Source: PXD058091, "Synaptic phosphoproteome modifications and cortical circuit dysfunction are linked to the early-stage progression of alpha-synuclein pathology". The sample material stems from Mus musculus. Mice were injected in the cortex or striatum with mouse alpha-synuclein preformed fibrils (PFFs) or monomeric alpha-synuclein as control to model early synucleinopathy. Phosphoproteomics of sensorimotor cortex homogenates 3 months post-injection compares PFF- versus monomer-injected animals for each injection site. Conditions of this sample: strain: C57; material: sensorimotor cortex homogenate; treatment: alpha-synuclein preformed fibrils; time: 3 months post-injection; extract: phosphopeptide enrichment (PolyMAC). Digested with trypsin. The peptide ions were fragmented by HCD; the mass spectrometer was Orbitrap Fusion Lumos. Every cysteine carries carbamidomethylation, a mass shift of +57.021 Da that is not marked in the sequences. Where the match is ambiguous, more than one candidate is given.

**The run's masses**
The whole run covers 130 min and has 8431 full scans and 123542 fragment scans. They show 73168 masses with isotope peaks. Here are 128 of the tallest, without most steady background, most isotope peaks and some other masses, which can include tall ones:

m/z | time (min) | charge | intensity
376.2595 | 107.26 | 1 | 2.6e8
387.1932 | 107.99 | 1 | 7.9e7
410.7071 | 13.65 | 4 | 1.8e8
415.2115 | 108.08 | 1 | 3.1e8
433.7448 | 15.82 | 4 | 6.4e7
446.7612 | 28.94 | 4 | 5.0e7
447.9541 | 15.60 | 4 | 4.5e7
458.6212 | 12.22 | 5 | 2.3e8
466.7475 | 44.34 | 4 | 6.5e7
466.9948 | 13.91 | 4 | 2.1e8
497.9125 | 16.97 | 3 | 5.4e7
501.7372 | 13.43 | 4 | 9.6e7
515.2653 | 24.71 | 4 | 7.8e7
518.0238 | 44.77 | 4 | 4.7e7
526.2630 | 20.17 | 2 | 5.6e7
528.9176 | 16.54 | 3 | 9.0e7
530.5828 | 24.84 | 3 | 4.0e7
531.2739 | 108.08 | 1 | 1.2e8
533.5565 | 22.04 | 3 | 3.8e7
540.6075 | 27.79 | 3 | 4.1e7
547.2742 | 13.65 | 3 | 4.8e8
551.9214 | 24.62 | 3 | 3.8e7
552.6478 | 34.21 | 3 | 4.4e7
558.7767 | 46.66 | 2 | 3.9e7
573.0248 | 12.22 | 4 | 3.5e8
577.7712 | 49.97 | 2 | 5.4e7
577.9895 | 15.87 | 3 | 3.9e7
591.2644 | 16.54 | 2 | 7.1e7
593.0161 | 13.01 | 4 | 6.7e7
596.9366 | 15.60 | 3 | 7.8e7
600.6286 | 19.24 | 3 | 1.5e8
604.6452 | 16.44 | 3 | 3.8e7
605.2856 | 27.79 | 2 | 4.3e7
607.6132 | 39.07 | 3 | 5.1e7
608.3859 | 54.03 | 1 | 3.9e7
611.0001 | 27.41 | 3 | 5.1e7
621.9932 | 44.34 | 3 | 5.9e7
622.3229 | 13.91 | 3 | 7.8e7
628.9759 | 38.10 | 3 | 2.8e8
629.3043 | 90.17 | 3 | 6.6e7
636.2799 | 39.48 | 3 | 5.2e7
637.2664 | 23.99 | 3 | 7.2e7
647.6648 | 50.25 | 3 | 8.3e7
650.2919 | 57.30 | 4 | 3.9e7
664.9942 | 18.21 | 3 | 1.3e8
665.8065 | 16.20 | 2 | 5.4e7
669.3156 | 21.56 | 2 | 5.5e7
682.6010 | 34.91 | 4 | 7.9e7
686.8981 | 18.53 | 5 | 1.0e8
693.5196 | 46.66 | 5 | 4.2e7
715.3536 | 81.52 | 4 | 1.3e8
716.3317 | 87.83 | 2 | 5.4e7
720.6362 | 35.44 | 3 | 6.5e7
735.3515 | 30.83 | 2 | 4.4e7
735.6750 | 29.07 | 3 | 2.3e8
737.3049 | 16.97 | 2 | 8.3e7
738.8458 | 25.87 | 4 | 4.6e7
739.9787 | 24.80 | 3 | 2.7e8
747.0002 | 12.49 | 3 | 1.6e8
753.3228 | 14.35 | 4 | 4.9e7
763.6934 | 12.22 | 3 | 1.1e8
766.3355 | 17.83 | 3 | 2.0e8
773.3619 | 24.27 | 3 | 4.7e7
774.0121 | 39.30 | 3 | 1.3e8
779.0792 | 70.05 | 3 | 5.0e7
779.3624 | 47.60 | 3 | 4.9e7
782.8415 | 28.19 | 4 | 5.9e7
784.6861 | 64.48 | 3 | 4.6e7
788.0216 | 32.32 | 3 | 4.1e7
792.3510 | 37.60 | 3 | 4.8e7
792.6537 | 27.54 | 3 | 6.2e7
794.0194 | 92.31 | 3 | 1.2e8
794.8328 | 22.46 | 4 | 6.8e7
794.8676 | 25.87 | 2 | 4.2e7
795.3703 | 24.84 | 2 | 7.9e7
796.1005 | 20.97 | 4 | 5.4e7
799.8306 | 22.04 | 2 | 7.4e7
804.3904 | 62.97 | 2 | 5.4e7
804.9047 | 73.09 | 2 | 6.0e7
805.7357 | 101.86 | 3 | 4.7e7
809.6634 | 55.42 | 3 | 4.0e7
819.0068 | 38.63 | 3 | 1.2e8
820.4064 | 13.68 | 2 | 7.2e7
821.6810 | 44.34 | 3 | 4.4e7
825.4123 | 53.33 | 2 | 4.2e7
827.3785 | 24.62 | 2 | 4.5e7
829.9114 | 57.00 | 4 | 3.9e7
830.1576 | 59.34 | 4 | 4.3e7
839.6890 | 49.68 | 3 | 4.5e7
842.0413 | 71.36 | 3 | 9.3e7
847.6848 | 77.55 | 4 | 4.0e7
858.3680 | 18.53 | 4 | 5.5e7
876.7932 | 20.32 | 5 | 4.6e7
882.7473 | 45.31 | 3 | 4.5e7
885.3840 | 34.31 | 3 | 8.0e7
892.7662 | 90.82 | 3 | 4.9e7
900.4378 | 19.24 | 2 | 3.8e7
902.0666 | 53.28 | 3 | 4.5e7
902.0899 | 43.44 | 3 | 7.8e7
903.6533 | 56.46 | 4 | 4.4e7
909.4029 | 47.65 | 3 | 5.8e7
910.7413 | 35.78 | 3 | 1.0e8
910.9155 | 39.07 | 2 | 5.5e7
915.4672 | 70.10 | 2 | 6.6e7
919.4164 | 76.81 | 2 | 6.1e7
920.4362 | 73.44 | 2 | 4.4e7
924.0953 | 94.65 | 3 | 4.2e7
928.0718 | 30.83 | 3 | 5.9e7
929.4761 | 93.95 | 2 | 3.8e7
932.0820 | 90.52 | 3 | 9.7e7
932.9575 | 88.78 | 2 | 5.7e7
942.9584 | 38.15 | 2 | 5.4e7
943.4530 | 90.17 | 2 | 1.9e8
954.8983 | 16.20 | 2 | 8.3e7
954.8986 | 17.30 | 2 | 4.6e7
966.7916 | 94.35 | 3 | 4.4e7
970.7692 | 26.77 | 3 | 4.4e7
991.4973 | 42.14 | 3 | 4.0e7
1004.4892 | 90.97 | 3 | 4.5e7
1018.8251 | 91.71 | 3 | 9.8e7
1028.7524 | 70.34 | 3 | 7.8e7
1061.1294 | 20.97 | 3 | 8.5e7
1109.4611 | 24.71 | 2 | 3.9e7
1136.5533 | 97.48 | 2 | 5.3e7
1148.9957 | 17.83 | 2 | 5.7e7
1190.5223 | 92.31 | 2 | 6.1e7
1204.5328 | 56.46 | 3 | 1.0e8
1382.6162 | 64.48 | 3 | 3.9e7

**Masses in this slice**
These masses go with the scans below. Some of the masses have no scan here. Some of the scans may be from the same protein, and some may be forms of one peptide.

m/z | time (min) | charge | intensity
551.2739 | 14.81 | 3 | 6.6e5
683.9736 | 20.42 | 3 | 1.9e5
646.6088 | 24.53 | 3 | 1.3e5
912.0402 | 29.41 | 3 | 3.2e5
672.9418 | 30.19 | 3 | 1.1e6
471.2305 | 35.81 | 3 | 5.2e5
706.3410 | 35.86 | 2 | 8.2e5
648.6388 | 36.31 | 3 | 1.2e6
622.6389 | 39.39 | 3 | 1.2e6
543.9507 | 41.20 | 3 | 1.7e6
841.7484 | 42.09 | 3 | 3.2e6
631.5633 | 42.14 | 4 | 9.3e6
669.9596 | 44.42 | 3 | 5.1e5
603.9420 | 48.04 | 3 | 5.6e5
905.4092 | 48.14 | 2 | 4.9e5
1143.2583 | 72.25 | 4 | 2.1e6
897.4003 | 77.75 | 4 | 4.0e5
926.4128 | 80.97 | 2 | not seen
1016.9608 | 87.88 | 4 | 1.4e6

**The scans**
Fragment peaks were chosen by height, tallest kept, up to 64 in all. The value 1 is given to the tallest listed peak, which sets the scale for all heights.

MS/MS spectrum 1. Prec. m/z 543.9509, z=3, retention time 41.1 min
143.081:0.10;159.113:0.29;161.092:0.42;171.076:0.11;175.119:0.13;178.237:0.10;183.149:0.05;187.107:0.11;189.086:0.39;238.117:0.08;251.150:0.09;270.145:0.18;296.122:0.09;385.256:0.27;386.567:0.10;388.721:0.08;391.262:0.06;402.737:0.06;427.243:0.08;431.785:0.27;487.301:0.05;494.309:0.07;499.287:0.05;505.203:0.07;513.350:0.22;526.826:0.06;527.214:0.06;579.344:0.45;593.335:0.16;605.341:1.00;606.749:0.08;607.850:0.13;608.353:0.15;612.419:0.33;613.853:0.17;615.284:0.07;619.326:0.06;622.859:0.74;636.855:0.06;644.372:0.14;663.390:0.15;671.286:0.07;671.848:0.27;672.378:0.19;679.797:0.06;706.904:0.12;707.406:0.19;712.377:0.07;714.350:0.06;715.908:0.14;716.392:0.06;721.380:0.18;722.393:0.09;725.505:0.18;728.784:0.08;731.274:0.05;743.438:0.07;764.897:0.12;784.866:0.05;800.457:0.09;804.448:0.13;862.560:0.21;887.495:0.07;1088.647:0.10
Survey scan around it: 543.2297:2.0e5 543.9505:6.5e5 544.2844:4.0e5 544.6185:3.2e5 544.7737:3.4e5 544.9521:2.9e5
Explained peaks: 159.113: internal SV-CO, 161.092: a2, 171.076: b2-H2O, 175.119: y1, 187.107: internal SV, 189.086: b2, 251.150: internal HL, 270.145: b3-H2O, 385.256: y3, 431.785: y7^2, 487.301: y8-H2O^2, 513.350: y4, 579.344: y10-H3PO4^2, 612.419: y5, 619.326: y10-H2O^2, 622.859: y11-H3PO4^2, 671.848: y11^2, 712.377: y12-H2O^2, 715.908: y13-H3PO4^2, 721.380: y12^2, 725.505: y6, 764.897: y13^2, 862.560: y7, 1088.647: y9
Top candidate: TSVSS[Phospho]PEHLVKPLR
Posterior probability: 99%
Source protein: DENN domain containing 1A (Dennd1a, A2ALU3)

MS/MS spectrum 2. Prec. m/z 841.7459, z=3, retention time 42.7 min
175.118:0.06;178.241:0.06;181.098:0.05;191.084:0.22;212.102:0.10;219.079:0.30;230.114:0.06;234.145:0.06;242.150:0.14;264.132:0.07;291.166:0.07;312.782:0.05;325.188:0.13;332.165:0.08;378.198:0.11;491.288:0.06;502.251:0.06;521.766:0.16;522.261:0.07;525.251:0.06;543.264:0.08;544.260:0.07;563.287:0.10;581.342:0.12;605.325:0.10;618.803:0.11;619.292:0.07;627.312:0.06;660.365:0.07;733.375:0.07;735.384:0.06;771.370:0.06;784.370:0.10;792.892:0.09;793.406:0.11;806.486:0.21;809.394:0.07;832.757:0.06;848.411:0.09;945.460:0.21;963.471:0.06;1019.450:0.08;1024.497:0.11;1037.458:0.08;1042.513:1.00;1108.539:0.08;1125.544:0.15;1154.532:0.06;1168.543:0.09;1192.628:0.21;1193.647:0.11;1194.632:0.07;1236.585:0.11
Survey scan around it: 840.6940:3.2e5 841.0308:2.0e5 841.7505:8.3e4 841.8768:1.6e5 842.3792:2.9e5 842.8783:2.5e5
Explained peaks: 191.084: internal SM-CO, 212.102: internal QT-H2O, 219.079: internal SM, 230.114: internal QT, 234.145: y2, 242.150: internal LQ, 291.166: y3, 332.165: internal SML, 378.198: y4, 491.288: y5, 521.766: y10^2, 605.325: y6, 627.312: y12-H2O^2, 733.375: y7, 792.892: y15-H2O^2, 848.411: y8, 945.460: y9, 1024.497: y10-H2O, 1042.513: y10, 1108.539: b21-NH3^2, 1125.544: y11-H2O
Top candidate: SGSTSPYLKSMLQTPPDQNLSGSK
Posterior probability: 90%
Source protein: Serine/arginine repetitive matrix protein 2 (Srrm2, Q8BTI8)

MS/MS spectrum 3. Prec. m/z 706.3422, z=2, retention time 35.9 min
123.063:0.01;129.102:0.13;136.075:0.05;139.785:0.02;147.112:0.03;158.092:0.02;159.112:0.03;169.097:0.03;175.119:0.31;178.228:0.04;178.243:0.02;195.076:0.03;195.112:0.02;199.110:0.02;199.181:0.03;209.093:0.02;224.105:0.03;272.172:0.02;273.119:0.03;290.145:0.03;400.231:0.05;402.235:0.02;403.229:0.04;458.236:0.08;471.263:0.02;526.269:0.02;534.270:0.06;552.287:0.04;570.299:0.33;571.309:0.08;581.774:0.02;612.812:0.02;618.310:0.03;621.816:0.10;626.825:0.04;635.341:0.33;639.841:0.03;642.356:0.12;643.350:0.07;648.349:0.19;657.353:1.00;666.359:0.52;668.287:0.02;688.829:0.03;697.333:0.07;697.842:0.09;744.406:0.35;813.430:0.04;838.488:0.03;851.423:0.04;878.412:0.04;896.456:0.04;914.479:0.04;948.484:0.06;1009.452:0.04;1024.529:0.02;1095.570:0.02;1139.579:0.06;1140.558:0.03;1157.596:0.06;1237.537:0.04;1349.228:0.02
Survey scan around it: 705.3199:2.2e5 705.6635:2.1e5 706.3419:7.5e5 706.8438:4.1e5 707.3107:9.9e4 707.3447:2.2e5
Explained peaks: 158.092: y1-NH3, 159.112: a2, 169.097: b2-H2O, 175.119: y1, 273.119: y2-NH3, 290.145: y2, 400.231: b4, 403.229: y3, 534.270: y4, 570.299: b6-H3PO4, 657.353: precursor-H3PO4^2, 697.333: precursor-H2O^2, 744.406: y6, 813.430: y7-H3PO4, 878.412: b8, 914.479: y8-H3PO4, 1009.452: b9, 1139.579: b11-H3PO4
Top candidate: VSGRTS[Phospho]PLMLDR
Posterior probability: 98%
Source protein: Serine/arginine repetitive matrix protein 2 (Srrm2, Q8BTI8)

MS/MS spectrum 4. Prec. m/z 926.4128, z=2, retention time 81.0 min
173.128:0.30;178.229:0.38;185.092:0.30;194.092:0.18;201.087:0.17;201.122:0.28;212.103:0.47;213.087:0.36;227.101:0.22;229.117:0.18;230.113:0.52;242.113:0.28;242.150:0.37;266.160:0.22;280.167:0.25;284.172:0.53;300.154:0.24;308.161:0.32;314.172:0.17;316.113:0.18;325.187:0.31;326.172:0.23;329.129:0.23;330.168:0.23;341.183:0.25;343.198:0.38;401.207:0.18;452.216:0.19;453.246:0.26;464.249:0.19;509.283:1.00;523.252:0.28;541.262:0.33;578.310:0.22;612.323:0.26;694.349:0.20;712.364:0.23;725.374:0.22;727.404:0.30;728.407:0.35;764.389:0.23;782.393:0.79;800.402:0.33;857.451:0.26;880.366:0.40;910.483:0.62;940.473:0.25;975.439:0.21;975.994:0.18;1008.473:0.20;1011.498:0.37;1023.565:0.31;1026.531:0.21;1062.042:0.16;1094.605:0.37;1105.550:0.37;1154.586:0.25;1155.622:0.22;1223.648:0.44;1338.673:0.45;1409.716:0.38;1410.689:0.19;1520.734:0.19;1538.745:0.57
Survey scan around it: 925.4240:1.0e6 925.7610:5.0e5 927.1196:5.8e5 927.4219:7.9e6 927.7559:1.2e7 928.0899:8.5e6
Explained peaks: nothing assigned
Top candidate: none found

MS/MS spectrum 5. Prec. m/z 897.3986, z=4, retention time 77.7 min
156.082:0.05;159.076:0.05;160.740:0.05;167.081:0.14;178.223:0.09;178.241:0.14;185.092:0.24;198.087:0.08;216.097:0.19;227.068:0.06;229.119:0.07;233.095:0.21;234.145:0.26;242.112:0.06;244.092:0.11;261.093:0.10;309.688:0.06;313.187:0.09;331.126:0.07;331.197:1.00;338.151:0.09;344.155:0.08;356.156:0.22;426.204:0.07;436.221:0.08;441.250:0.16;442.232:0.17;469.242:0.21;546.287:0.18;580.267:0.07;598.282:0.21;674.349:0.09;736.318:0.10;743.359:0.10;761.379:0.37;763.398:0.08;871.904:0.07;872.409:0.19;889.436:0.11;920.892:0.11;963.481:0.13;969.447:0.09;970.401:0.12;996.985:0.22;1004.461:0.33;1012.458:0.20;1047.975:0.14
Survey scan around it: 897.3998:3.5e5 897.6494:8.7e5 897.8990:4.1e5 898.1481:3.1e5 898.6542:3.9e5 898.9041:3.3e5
Explained peaks: 159.076: internal SA, 167.081: internal PS-H2O, 185.092: internal PS, 198.087: internal QS-H2O, 216.097: internal QS, 229.119: internal EV, 233.095: a2, 234.145: y2, 244.092: internal DQ, 261.093: b2, 313.187: y3-H2O, 331.126: internal DQS, 331.197: y3, 344.155: internal QSQ, 436.221: y8-H2O^2, 441.250: y4-H2O, 442.232: y4-NH3, 546.287: y5, 674.349: y6, 761.379: y7, 872.409: y8-NH3, 889.436: y8, 1004.461: y9
Top candidate: EMPGS[Phospho]NIESS[Phospho]PEVEERPAVLSALDQSQSQPSK
Posterior probability: 25%
Also possible: EMPGSNIESS[Phospho]PEVEERPAVLS[Phospho]ALDQSQSQPSK [20%]; EMPGSNIES[Phospho]S[Phospho]PEVEERPAVLSALDQSQSQPSK [20%]; EMPGS[Phospho]NIESSPEVEERPAVLS[Phospho]ALDQSQSQPSK [10%]
The fragments leave the site open.
Source protein: Serine/arginine repetitive matrix protein 2 (Srrm2, Q8BTI8), if the peptide is right

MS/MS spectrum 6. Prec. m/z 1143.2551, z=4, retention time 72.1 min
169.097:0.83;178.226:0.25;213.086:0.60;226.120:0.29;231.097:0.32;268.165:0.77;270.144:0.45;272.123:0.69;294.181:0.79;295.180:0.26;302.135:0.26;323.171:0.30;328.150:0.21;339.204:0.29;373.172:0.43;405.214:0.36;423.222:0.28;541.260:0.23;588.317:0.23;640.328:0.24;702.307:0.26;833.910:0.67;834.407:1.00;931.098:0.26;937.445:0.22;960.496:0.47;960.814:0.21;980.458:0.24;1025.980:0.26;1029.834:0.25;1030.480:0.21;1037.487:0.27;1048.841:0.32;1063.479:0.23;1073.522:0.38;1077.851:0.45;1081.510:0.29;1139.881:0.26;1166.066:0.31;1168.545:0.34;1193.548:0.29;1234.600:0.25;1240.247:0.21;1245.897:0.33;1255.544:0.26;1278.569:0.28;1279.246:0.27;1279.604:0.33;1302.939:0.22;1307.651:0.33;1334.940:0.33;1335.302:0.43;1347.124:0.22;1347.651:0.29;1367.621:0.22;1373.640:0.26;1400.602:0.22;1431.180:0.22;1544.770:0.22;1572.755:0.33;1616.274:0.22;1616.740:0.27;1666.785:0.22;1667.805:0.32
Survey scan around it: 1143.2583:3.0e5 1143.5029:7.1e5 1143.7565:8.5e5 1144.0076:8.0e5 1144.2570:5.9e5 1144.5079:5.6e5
Explained peaks: 268.165: internal PAV, 270.144: internal TPA, 272.123: b3, 294.181: y2, 302.135: internal AET, 328.150: internal ETP, 339.204: internal PAVA, 373.172: b4, 405.214: y3-H2O, 423.222: y3, 541.260: b6, 640.328: b7, 833.910: y14^2, 834.407: y14^2 isotope, 931.098: y23^3, 980.458: y17-H3PO4^2, 1073.522: y9, 1367.621: y35^3, 1666.785: y14
Top candidate: AAETPAVASCWSGPQVS[Phospho]PEHKELSHS[Phospho]PPRENSFESSLEFK
Posterior probability: 40%
Also possible: AAETPAVASCWSGPQVS[Phospho]PEHKELS[Phospho]HSPPRENSFESSLEFK [15%]; AAETPAVAS[Phospho]CWSGPQVSPEHKELSHS[Phospho]PPRENSFESSLEFK [10%]; AAETPAVASCWS[Phospho]GPQVSPEHKELSHS[Phospho]PPRENSFESSLEFK [10%]
The fragments leave the site open.
Source protein: Serine/arginine repetitive matrix protein 2 (Srrm2, Q8BTI8), if the peptide is right

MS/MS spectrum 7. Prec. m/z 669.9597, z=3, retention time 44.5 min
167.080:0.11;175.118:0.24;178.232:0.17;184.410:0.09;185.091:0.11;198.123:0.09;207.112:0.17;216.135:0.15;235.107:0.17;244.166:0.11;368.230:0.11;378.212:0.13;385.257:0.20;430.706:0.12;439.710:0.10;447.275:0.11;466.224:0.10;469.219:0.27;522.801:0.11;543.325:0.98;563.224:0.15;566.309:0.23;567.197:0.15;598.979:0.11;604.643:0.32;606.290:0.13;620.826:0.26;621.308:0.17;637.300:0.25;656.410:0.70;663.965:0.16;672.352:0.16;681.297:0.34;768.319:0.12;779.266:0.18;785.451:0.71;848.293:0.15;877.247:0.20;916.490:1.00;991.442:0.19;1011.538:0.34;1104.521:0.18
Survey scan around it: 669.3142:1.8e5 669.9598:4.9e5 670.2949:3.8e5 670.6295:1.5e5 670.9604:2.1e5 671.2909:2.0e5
Explained peaks: 175.118: y1, 198.123: internal SK-H2O, 216.135: internal SK, 368.230: y3-NH3, 385.257: y3, 522.801: y9^2, 543.325: y5, 563.224: b10-H3PO4^2, 566.309: y10^2, 567.197: b5-H3PO4, 637.300: precursor-H3PO4^3, 656.410: y6, 672.352: y12^2, 779.266: b7-H3PO4, 785.451: y7, 877.247: b7, 916.490: y8
Top candidate: S[Phospho]RSSS[Phospho]PDSKMELGTPLR
Posterior probability: 35%
Also possible: SRS[Phospho]SS[Phospho]PDSKMELGTPLR [25%]; SRSS[Phospho]S[Phospho]PDSKMELGTPLR [20%]; S[Phospho]RS[Phospho]SSPDSKMELGTPLR [5%]
The fragments leave the site open.
Source protein: Serine/arginine repetitive matrix protein 2 (Srrm2, Q8BTI8)

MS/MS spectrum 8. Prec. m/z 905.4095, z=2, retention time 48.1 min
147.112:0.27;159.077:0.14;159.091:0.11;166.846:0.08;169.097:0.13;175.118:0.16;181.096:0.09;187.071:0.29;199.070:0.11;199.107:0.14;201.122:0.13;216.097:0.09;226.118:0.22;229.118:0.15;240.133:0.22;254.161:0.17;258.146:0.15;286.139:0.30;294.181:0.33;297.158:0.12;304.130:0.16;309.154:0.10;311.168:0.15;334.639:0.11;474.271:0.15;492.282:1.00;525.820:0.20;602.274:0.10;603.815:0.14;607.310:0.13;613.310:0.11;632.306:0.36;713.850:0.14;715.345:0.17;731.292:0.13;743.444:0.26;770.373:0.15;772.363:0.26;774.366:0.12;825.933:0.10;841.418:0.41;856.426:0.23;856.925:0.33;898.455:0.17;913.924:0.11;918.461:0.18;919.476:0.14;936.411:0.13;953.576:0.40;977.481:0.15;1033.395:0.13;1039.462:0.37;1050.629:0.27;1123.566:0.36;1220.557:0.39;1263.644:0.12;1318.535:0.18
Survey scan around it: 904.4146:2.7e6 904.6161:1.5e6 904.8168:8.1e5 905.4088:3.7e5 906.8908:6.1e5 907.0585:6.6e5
Explained peaks: 147.112: y1, 159.077: a2, 181.096: internal PT-H2O, 187.071: b2, 199.107: internal PT, 226.118: internal PQ, 258.146: a3, 286.139: b3, 294.181: y2, 474.271: y4-H2O, 492.282: y4, 603.815: y10-H3PO4^2, 607.310: y5, 632.306: internal PQKYD, 713.850: y12-H3PO4^2, 770.373: y6, 856.426: precursor-H3PO4^2, 856.925: precursor-H3PO4^2 isotope, 898.455: y7, 1123.566: y9, 1220.557: b11-H3PO4, 1263.644: y11-H3PO4, 1318.535: b11
Top candidate: DAVYGT[Phospho]PQKYDPTFK
Posterior probability: 99%
Source protein: Isoform 2 of Choline transporter-like protein 2 (Slc44a2, Q8BY89-2) (or a close relative)

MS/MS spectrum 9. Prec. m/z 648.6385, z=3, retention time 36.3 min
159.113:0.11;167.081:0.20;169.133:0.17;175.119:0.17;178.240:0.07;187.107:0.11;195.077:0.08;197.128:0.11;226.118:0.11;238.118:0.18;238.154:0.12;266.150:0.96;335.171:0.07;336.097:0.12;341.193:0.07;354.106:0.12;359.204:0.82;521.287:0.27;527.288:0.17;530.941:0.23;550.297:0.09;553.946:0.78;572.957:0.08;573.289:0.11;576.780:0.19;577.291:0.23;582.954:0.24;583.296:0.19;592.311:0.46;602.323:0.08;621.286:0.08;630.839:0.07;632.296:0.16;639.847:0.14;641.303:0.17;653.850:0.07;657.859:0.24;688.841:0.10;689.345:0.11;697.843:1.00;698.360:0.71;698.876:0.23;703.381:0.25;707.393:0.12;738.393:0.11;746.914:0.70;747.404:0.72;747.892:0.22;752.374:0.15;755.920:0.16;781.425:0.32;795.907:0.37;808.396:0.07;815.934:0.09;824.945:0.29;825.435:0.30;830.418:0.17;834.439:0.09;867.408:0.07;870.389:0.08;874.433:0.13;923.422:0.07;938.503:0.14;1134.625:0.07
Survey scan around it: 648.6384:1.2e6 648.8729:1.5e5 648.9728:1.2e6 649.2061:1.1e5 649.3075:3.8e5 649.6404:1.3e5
Explained peaks: 159.113: a2, 175.119: y1, 187.107: b2, 336.097: b3-H2O, 341.193: y3-H2O, 354.106: b3, 359.204: y3, 530.941: y13^3, 576.780: y9^2, 592.311: y10-H3PO4^2, 632.296: y10-H2O^2, 641.303: y10^2, 688.841: y11-H2O^2, 689.345: y11-H2O^2 isotope, 697.843: y11^2, 746.914: y13-H3PO4^2, 795.907: y13^2, 830.418: y14-H3PO4^2, 870.389: y14-H2O^2
Top candidate: VSS[Phospho]PVLETVQQRT[Phospho]PSR
Posterior probability: 75%
Also possible: VSS[Phospho]PVLET[Phospho]VQQRTPSR [20%]
The fragments leave the site open.
Source protein: Serine/arginine repetitive matrix protein 2 (Srrm2, Q8BTI8)

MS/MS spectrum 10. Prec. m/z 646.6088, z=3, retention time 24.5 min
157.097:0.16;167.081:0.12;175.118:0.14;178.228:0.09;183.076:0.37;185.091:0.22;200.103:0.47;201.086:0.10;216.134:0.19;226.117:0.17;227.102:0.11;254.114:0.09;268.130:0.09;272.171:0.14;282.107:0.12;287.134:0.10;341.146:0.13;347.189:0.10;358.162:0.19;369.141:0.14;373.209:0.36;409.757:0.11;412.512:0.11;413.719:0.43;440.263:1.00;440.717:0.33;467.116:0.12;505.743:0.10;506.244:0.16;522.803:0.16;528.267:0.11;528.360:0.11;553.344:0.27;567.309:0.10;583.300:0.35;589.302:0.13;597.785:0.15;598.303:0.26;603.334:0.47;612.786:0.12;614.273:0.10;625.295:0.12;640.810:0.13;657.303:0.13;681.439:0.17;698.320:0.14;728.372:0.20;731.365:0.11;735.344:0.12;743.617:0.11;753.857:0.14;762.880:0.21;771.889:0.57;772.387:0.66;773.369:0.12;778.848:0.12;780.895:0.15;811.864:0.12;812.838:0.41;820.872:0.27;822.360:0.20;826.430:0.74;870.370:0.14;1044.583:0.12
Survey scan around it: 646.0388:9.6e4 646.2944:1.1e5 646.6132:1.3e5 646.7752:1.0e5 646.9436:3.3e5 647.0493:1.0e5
Explained peaks: 175.118: y1, 183.076: b2-NH3, 200.103: b2, 272.171: y2, 287.134: b3, 409.757: y7^2, 440.263: y4, 522.803: y9^2, 553.344: y5, 597.785: y10-NH3^2, 640.810: y11-H3PO4^2, 681.439: y6, 698.320: y12-H3PO4^2, 820.872: y15-H3PO4^2, 1044.583: y9
Top candidate: AQSGTDS[Phospho]S[Phospho]PEHKIPAPR
Posterior probability: 99%
Source protein: Serine/arginine repetitive matrix protein 2 (Srrm2, Q8BTI8)

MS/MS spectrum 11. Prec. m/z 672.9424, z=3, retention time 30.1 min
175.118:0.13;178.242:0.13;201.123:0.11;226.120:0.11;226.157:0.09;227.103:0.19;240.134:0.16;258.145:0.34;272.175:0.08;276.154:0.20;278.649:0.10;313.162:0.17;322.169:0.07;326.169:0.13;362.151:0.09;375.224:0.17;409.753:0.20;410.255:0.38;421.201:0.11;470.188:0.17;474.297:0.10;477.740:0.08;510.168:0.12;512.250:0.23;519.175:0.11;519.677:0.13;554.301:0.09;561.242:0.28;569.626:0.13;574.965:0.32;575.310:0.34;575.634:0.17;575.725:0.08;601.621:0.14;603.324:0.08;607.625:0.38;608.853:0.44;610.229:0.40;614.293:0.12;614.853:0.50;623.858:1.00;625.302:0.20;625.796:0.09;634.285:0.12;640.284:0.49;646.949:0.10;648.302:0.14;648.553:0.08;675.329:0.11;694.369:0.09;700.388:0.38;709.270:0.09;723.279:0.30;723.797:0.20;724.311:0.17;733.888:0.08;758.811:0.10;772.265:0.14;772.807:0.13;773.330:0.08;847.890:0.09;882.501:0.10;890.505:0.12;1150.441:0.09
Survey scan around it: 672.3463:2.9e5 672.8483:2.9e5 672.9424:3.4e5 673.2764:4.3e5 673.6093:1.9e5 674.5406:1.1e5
Explained peaks: 258.145: y2-H2O, 276.154: y2, 278.649: b5-H3PO4^2, 313.162: b3-H3PO4, 326.169: internal PEV, 362.151: b6-H3PO4^2, 375.224: y3, 470.188: b8-H3PO4^2, 474.297: y4, 510.168: b8-H2O^2, 519.175: b8^2, 519.677: b8^2 isotope, 575.725: b9^2, 603.324: y5, 610.229: b10-H3PO4^2, 640.284: precursor-H3PO4^3, 700.388: y6, 723.279: b12-H3PO4^2, 772.265: b12^2, 772.807: b13-H3PO4^2, 882.501: y8-H3PO4, 1150.441: b9
Top candidate: SS[Phospho]RRSS[Phospho]SELS[Phospho]PEVVEK
Posterior probability: 20%
Also possible: S[Phospho]SRRSS[Phospho]SELS[Phospho]PEVVEK [15%]; SSRRS[Phospho]S[Phospho]SELS[Phospho]PEVVEK [10%]; SS[Phospho]RRS[Phospho]SSELS[Phospho]PEVVEK [10%]
The fragments leave the site open.
Source protein: Serine/arginine repetitive matrix protein 2 (Srrm2, Q8BTI8), if the peptide is right

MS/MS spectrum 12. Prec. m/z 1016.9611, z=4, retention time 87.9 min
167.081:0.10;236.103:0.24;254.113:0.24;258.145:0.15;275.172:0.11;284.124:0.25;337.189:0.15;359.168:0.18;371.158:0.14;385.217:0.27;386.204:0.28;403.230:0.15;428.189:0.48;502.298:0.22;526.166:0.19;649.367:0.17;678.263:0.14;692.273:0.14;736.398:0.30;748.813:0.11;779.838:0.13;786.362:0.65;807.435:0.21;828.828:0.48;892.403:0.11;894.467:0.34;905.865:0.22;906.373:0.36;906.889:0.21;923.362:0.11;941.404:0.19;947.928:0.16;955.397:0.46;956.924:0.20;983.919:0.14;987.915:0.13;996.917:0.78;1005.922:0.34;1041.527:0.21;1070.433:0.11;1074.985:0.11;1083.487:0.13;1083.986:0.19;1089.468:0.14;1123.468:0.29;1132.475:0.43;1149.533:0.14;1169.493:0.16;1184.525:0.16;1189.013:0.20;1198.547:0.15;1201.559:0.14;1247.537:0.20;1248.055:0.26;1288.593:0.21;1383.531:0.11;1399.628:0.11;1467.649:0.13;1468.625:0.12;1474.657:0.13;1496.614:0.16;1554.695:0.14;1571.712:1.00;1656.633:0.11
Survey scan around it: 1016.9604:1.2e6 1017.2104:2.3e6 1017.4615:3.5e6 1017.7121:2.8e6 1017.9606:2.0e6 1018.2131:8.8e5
Explained peaks: 258.145: y2-NH3, 275.172: y2, 284.124: internal PGE, 359.168: b3, 371.158: internal PGES, 385.217: y3-H2O, 386.204: y3-NH3, 403.230: y3, 428.189: b4-H3PO4, 502.298: y4, 526.166: b4, 649.367: y5, 692.273: b13^2, 736.398: y6, 748.813: b14^2, 779.838: b15-H3PO4^2, 786.362: y14^2, 807.435: y7, 828.828: b15^2, 894.467: y8, 905.865: b17^2, 906.373: b17^2 isotope, 955.397: b18^2, 956.924: b19-H3PO4^2, 996.917: b19-H2O^2, 1005.922: b19^2, 1041.527: y9, 1132.475: b22-H2O^2, 1189.013: b23-H2O^2, 1201.559: y10, 1288.593: y11, 1383.531: b13, 1399.628: y12-H2O, 1468.625: a14, 1474.657: y13, 1496.614: b14, 1554.695: y14-NH3, 1571.712: y14, 1656.633: b15
Top candidate: SRDS[Phospho]PTGSSGSFHLCPGVTPSSIVPGESCFSASFVQQK
Posterior probability: 98%
Source protein: Serine/arginine repetitive matrix protein 2 (Srrm2, Q8BTI8)

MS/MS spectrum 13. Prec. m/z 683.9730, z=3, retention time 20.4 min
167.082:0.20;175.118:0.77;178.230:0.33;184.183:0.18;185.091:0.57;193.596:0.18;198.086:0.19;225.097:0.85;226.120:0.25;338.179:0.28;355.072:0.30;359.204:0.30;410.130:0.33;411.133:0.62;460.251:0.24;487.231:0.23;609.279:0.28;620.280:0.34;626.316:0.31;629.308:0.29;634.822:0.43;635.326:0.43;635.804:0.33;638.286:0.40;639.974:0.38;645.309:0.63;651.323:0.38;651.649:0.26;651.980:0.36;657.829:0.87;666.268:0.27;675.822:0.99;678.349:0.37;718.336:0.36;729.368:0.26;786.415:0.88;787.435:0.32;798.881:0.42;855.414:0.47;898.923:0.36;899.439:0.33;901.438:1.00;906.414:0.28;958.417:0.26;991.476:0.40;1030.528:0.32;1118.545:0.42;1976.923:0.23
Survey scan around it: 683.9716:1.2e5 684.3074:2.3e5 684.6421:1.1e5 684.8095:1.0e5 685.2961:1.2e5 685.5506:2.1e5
Explained peaks: 175.118: y1, 225.097: b2, 338.179: b3, 359.204: y3, 460.251: y4, 609.279: y17^3, 638.286: b7-H3PO4, 651.323: precursor-H3PO4^3, 657.829: y12^2, 786.415: y7, 901.438: y8
Top candidate: HSLSGSS[Phospho]PGMKDTPQTPSR
Posterior probability: 45%
Also possible: HSLS[Phospho]GSSPGMKDTPQTPSR [25%]; HSLSGS[Phospho]SPGMKDTPQTPSR [20%]
The fragments leave the site open.
Source protein: Serine/arginine repetitive matrix protein 2 (Srrm2, Q8BTI8)

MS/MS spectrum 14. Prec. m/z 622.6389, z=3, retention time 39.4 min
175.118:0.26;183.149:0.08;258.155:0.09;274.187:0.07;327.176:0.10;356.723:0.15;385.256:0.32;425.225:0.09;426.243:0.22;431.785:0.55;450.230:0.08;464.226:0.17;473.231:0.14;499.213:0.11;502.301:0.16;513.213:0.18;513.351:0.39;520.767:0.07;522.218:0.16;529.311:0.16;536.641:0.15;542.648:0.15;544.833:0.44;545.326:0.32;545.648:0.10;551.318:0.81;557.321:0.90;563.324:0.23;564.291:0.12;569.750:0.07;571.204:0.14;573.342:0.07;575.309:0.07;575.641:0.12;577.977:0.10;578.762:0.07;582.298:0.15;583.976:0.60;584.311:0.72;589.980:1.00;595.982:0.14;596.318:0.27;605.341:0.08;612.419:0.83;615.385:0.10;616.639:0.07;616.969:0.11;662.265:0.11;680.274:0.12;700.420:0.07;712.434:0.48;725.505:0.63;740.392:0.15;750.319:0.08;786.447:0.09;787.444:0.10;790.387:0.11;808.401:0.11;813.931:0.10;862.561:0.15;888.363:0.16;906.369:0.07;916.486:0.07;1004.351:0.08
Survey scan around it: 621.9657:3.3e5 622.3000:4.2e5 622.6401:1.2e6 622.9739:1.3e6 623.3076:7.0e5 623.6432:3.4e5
Against scan 1, the neutral mass is about 236.06 Da heavier. The peaks in common include that scan's y1, y3, y4, y5, y6, y7 and y7^2.
Explained peaks: 175.118: y1, 258.155: b2, 327.176: b3-H3PO4, 385.256: y3, 426.243: b4-H3PO4, 431.785: y7^2, 513.351: y4, 522.218: b9-H3PO4^2, 544.833: y9^2, 571.204: b9^2, 578.762: b10-H3PO4^2, 589.980: precursor-H3PO4^3, 612.419: y5, 616.639: precursor-H2O^3, 616.969: precursor-NH3^3, 680.274: b6-H3PO4, 725.505: y6, 862.561: y7, 906.369: b8-H3PO4, 1004.351: b8
Top candidate: RTS[Phospho]VSS[Phospho]PEHLVKPLR
Posterior probability: 60%
Also possible: RTS[Phospho]VS[Phospho]SPEHLVKPLR [20%]; RTSVS[Phospho]S[Phospho]PEHLVKPLR [15%]
The fragments leave the site open.
Source protein: DENN domain containing 1A (Dennd1a, A2ALU3)

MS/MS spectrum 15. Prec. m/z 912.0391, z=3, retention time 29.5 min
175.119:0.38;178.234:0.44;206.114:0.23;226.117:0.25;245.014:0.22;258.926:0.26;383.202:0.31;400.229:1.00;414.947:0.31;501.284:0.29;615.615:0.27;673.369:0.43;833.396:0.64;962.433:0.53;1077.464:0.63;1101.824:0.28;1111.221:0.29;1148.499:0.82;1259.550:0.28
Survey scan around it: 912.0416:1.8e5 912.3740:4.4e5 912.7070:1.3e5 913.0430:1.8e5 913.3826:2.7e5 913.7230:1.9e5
Explained peaks: 175.119: y1, 226.117: internal PQ, 383.202: y3-NH3, 400.229: y3, 501.284: y4, 673.369: y6, 833.396: y7, 962.433: y8, 1077.464: y9, 1148.499: y10, 1259.550: y11-NH3
Top candidate: SGT[Phospho]PPRPGS[Phospho]VTNM[Oxidation]QADECTATPQR
Posterior probability: 35%
Also possible: S[Phospho]GT[Phospho]PPRPGSVTNM[Oxidation]QADECTATPQR [20%]; SGT[Phospho]PPRPGSVT[Phospho]NM[Oxidation]QADECTATPQR [20%]; S[Phospho]GTPPRPGS[Phospho]VTNM[Oxidation]QADECTATPQR [5%]
The fragments leave the site open.
Source protein: Serine/arginine repetitive matrix protein 2 (Srrm2, Q8BTI8)

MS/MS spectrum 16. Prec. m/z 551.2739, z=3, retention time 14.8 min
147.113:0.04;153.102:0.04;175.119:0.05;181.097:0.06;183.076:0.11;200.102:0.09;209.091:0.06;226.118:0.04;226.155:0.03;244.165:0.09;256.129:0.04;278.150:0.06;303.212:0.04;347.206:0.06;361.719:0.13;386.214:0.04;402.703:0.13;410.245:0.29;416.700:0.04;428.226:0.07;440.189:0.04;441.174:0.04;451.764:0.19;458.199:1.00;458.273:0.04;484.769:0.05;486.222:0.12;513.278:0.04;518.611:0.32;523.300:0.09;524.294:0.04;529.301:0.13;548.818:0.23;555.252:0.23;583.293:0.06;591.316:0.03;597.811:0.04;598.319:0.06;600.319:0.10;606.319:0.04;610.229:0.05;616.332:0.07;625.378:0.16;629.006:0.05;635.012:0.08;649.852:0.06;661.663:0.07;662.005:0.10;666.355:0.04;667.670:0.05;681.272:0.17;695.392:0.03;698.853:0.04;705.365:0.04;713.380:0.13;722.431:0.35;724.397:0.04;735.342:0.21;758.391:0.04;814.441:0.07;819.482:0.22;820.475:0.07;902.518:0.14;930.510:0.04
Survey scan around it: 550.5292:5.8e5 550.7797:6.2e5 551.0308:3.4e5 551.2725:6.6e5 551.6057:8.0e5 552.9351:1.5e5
Explained peaks: 147.113: y1, 226.118: internal PQ, 361.719: y6^2, 410.245: y7^2, 416.700: b8-H3PO4^2, 440.189: b4-H2O, 441.174: b4-NH3, 451.764: y8-H3PO4^2, 458.199: b4, 518.611: precursor-H3PO4^3, 548.818: y10-H3PO4^2, 555.252: b5, 597.811: y10^2, 625.378: y5, 722.431: y6, 735.342: b7-H3PO4, 819.482: y7, 902.518: y8-H3PO4
Top candidate: RGEDPPT[Phospho]PPPRPQK
Posterior probability: 90%
Source protein: RalBP1-associated Eps domain-containing protein 2 (Reps2, Q80XA6)

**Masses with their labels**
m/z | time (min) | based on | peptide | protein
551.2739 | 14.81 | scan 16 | RGEDPPT[Phospho]PPPRPQK | Reps2
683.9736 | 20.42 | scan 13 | HSLSGSS[Phospho]PGMKDTPQTPSR (site uncertain) | Srrm2
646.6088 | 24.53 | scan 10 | AQSGTDS[Phospho]S[Phospho]PEHKIPAPR | Srrm2
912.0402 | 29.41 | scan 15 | SGT[Phospho]PPRPGS[Phospho]VTNM[Oxidation]QADECTATPQR (site uncertain) | Srrm2
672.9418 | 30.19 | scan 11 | SS[Phospho]RRSS[Phospho]SELS[Phospho]PEVVEK (only a guess) | Srrm2, if the peptide is right
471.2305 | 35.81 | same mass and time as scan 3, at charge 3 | VSGRTS[Phospho]PLMLDR | Srrm2
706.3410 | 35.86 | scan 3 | VSGRTS[Phospho]PLMLDR | Srrm2
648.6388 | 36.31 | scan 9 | VSS[Phospho]PVLETVQQRT[Phospho]PSR (site uncertain) | Srrm2
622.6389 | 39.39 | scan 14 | RTS[Phospho]VSS[Phospho]PEHLVKPLR (site uncertain) | Dennd1a
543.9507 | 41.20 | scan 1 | TSVSS[Phospho]PEHLVKPLR | Dennd1a
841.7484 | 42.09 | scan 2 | SGSTSPYLKSMLQTPPDQNLSGSK | Srrm2
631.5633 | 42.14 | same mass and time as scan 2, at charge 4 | SGSTSPYLKSMLQTPPDQNLSGSK | Srrm2
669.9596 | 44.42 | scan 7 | S[Phospho]RSSS[Phospho]PDSKMELGTPLR (site uncertain) | Srrm2
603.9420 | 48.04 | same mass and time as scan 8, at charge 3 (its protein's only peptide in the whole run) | DAVYGT[Phospho]PQKYDPTFK | Slc44a2 (or a close relative) (rests on one peptide)
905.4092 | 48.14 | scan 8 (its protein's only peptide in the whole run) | DAVYGT[Phospho]PQKYDPTFK | Slc44a2 (or a close relative) (rests on one peptide)
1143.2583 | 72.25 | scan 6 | AAETPAVASCWSGPQVS[Phospho]PEHKELSHS[Phospho]PPRENSFESSLEFK (only a guess) | Srrm2, if the peptide is right
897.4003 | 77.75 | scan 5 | EMPGS[Phospho]NIESS[Phospho]PEVEERPAVLSALDQSQSQPSK (only a guess) | Srrm2, if the peptide is right
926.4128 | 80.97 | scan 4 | unassigned | -
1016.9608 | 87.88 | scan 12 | SRDS[Phospho]PTGSSGSFHLCPGVTPSSIVPGESCFSASFVQQK | Srrm2

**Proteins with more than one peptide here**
- Scans 1 and 14: 2 peptides of DENN domain containing 1A (Dennd1a, A2ALU3). These scans cover residues 81-95 of its 277 residues.
- Scans 2, 3, 7, 9, 10, 12, 13 and 15: 8 peptides of Serine/arginine repetitive matrix protein 2 (Srrm2, Q8BTI8). These scans cover residues 821-844, 942-958, 960-983, 990-1027, 1358-1373, 1413-1431, 1570-1586 and 2346-2357 of its 2703 residues. Scans 5, 6 and 11 may belong here too.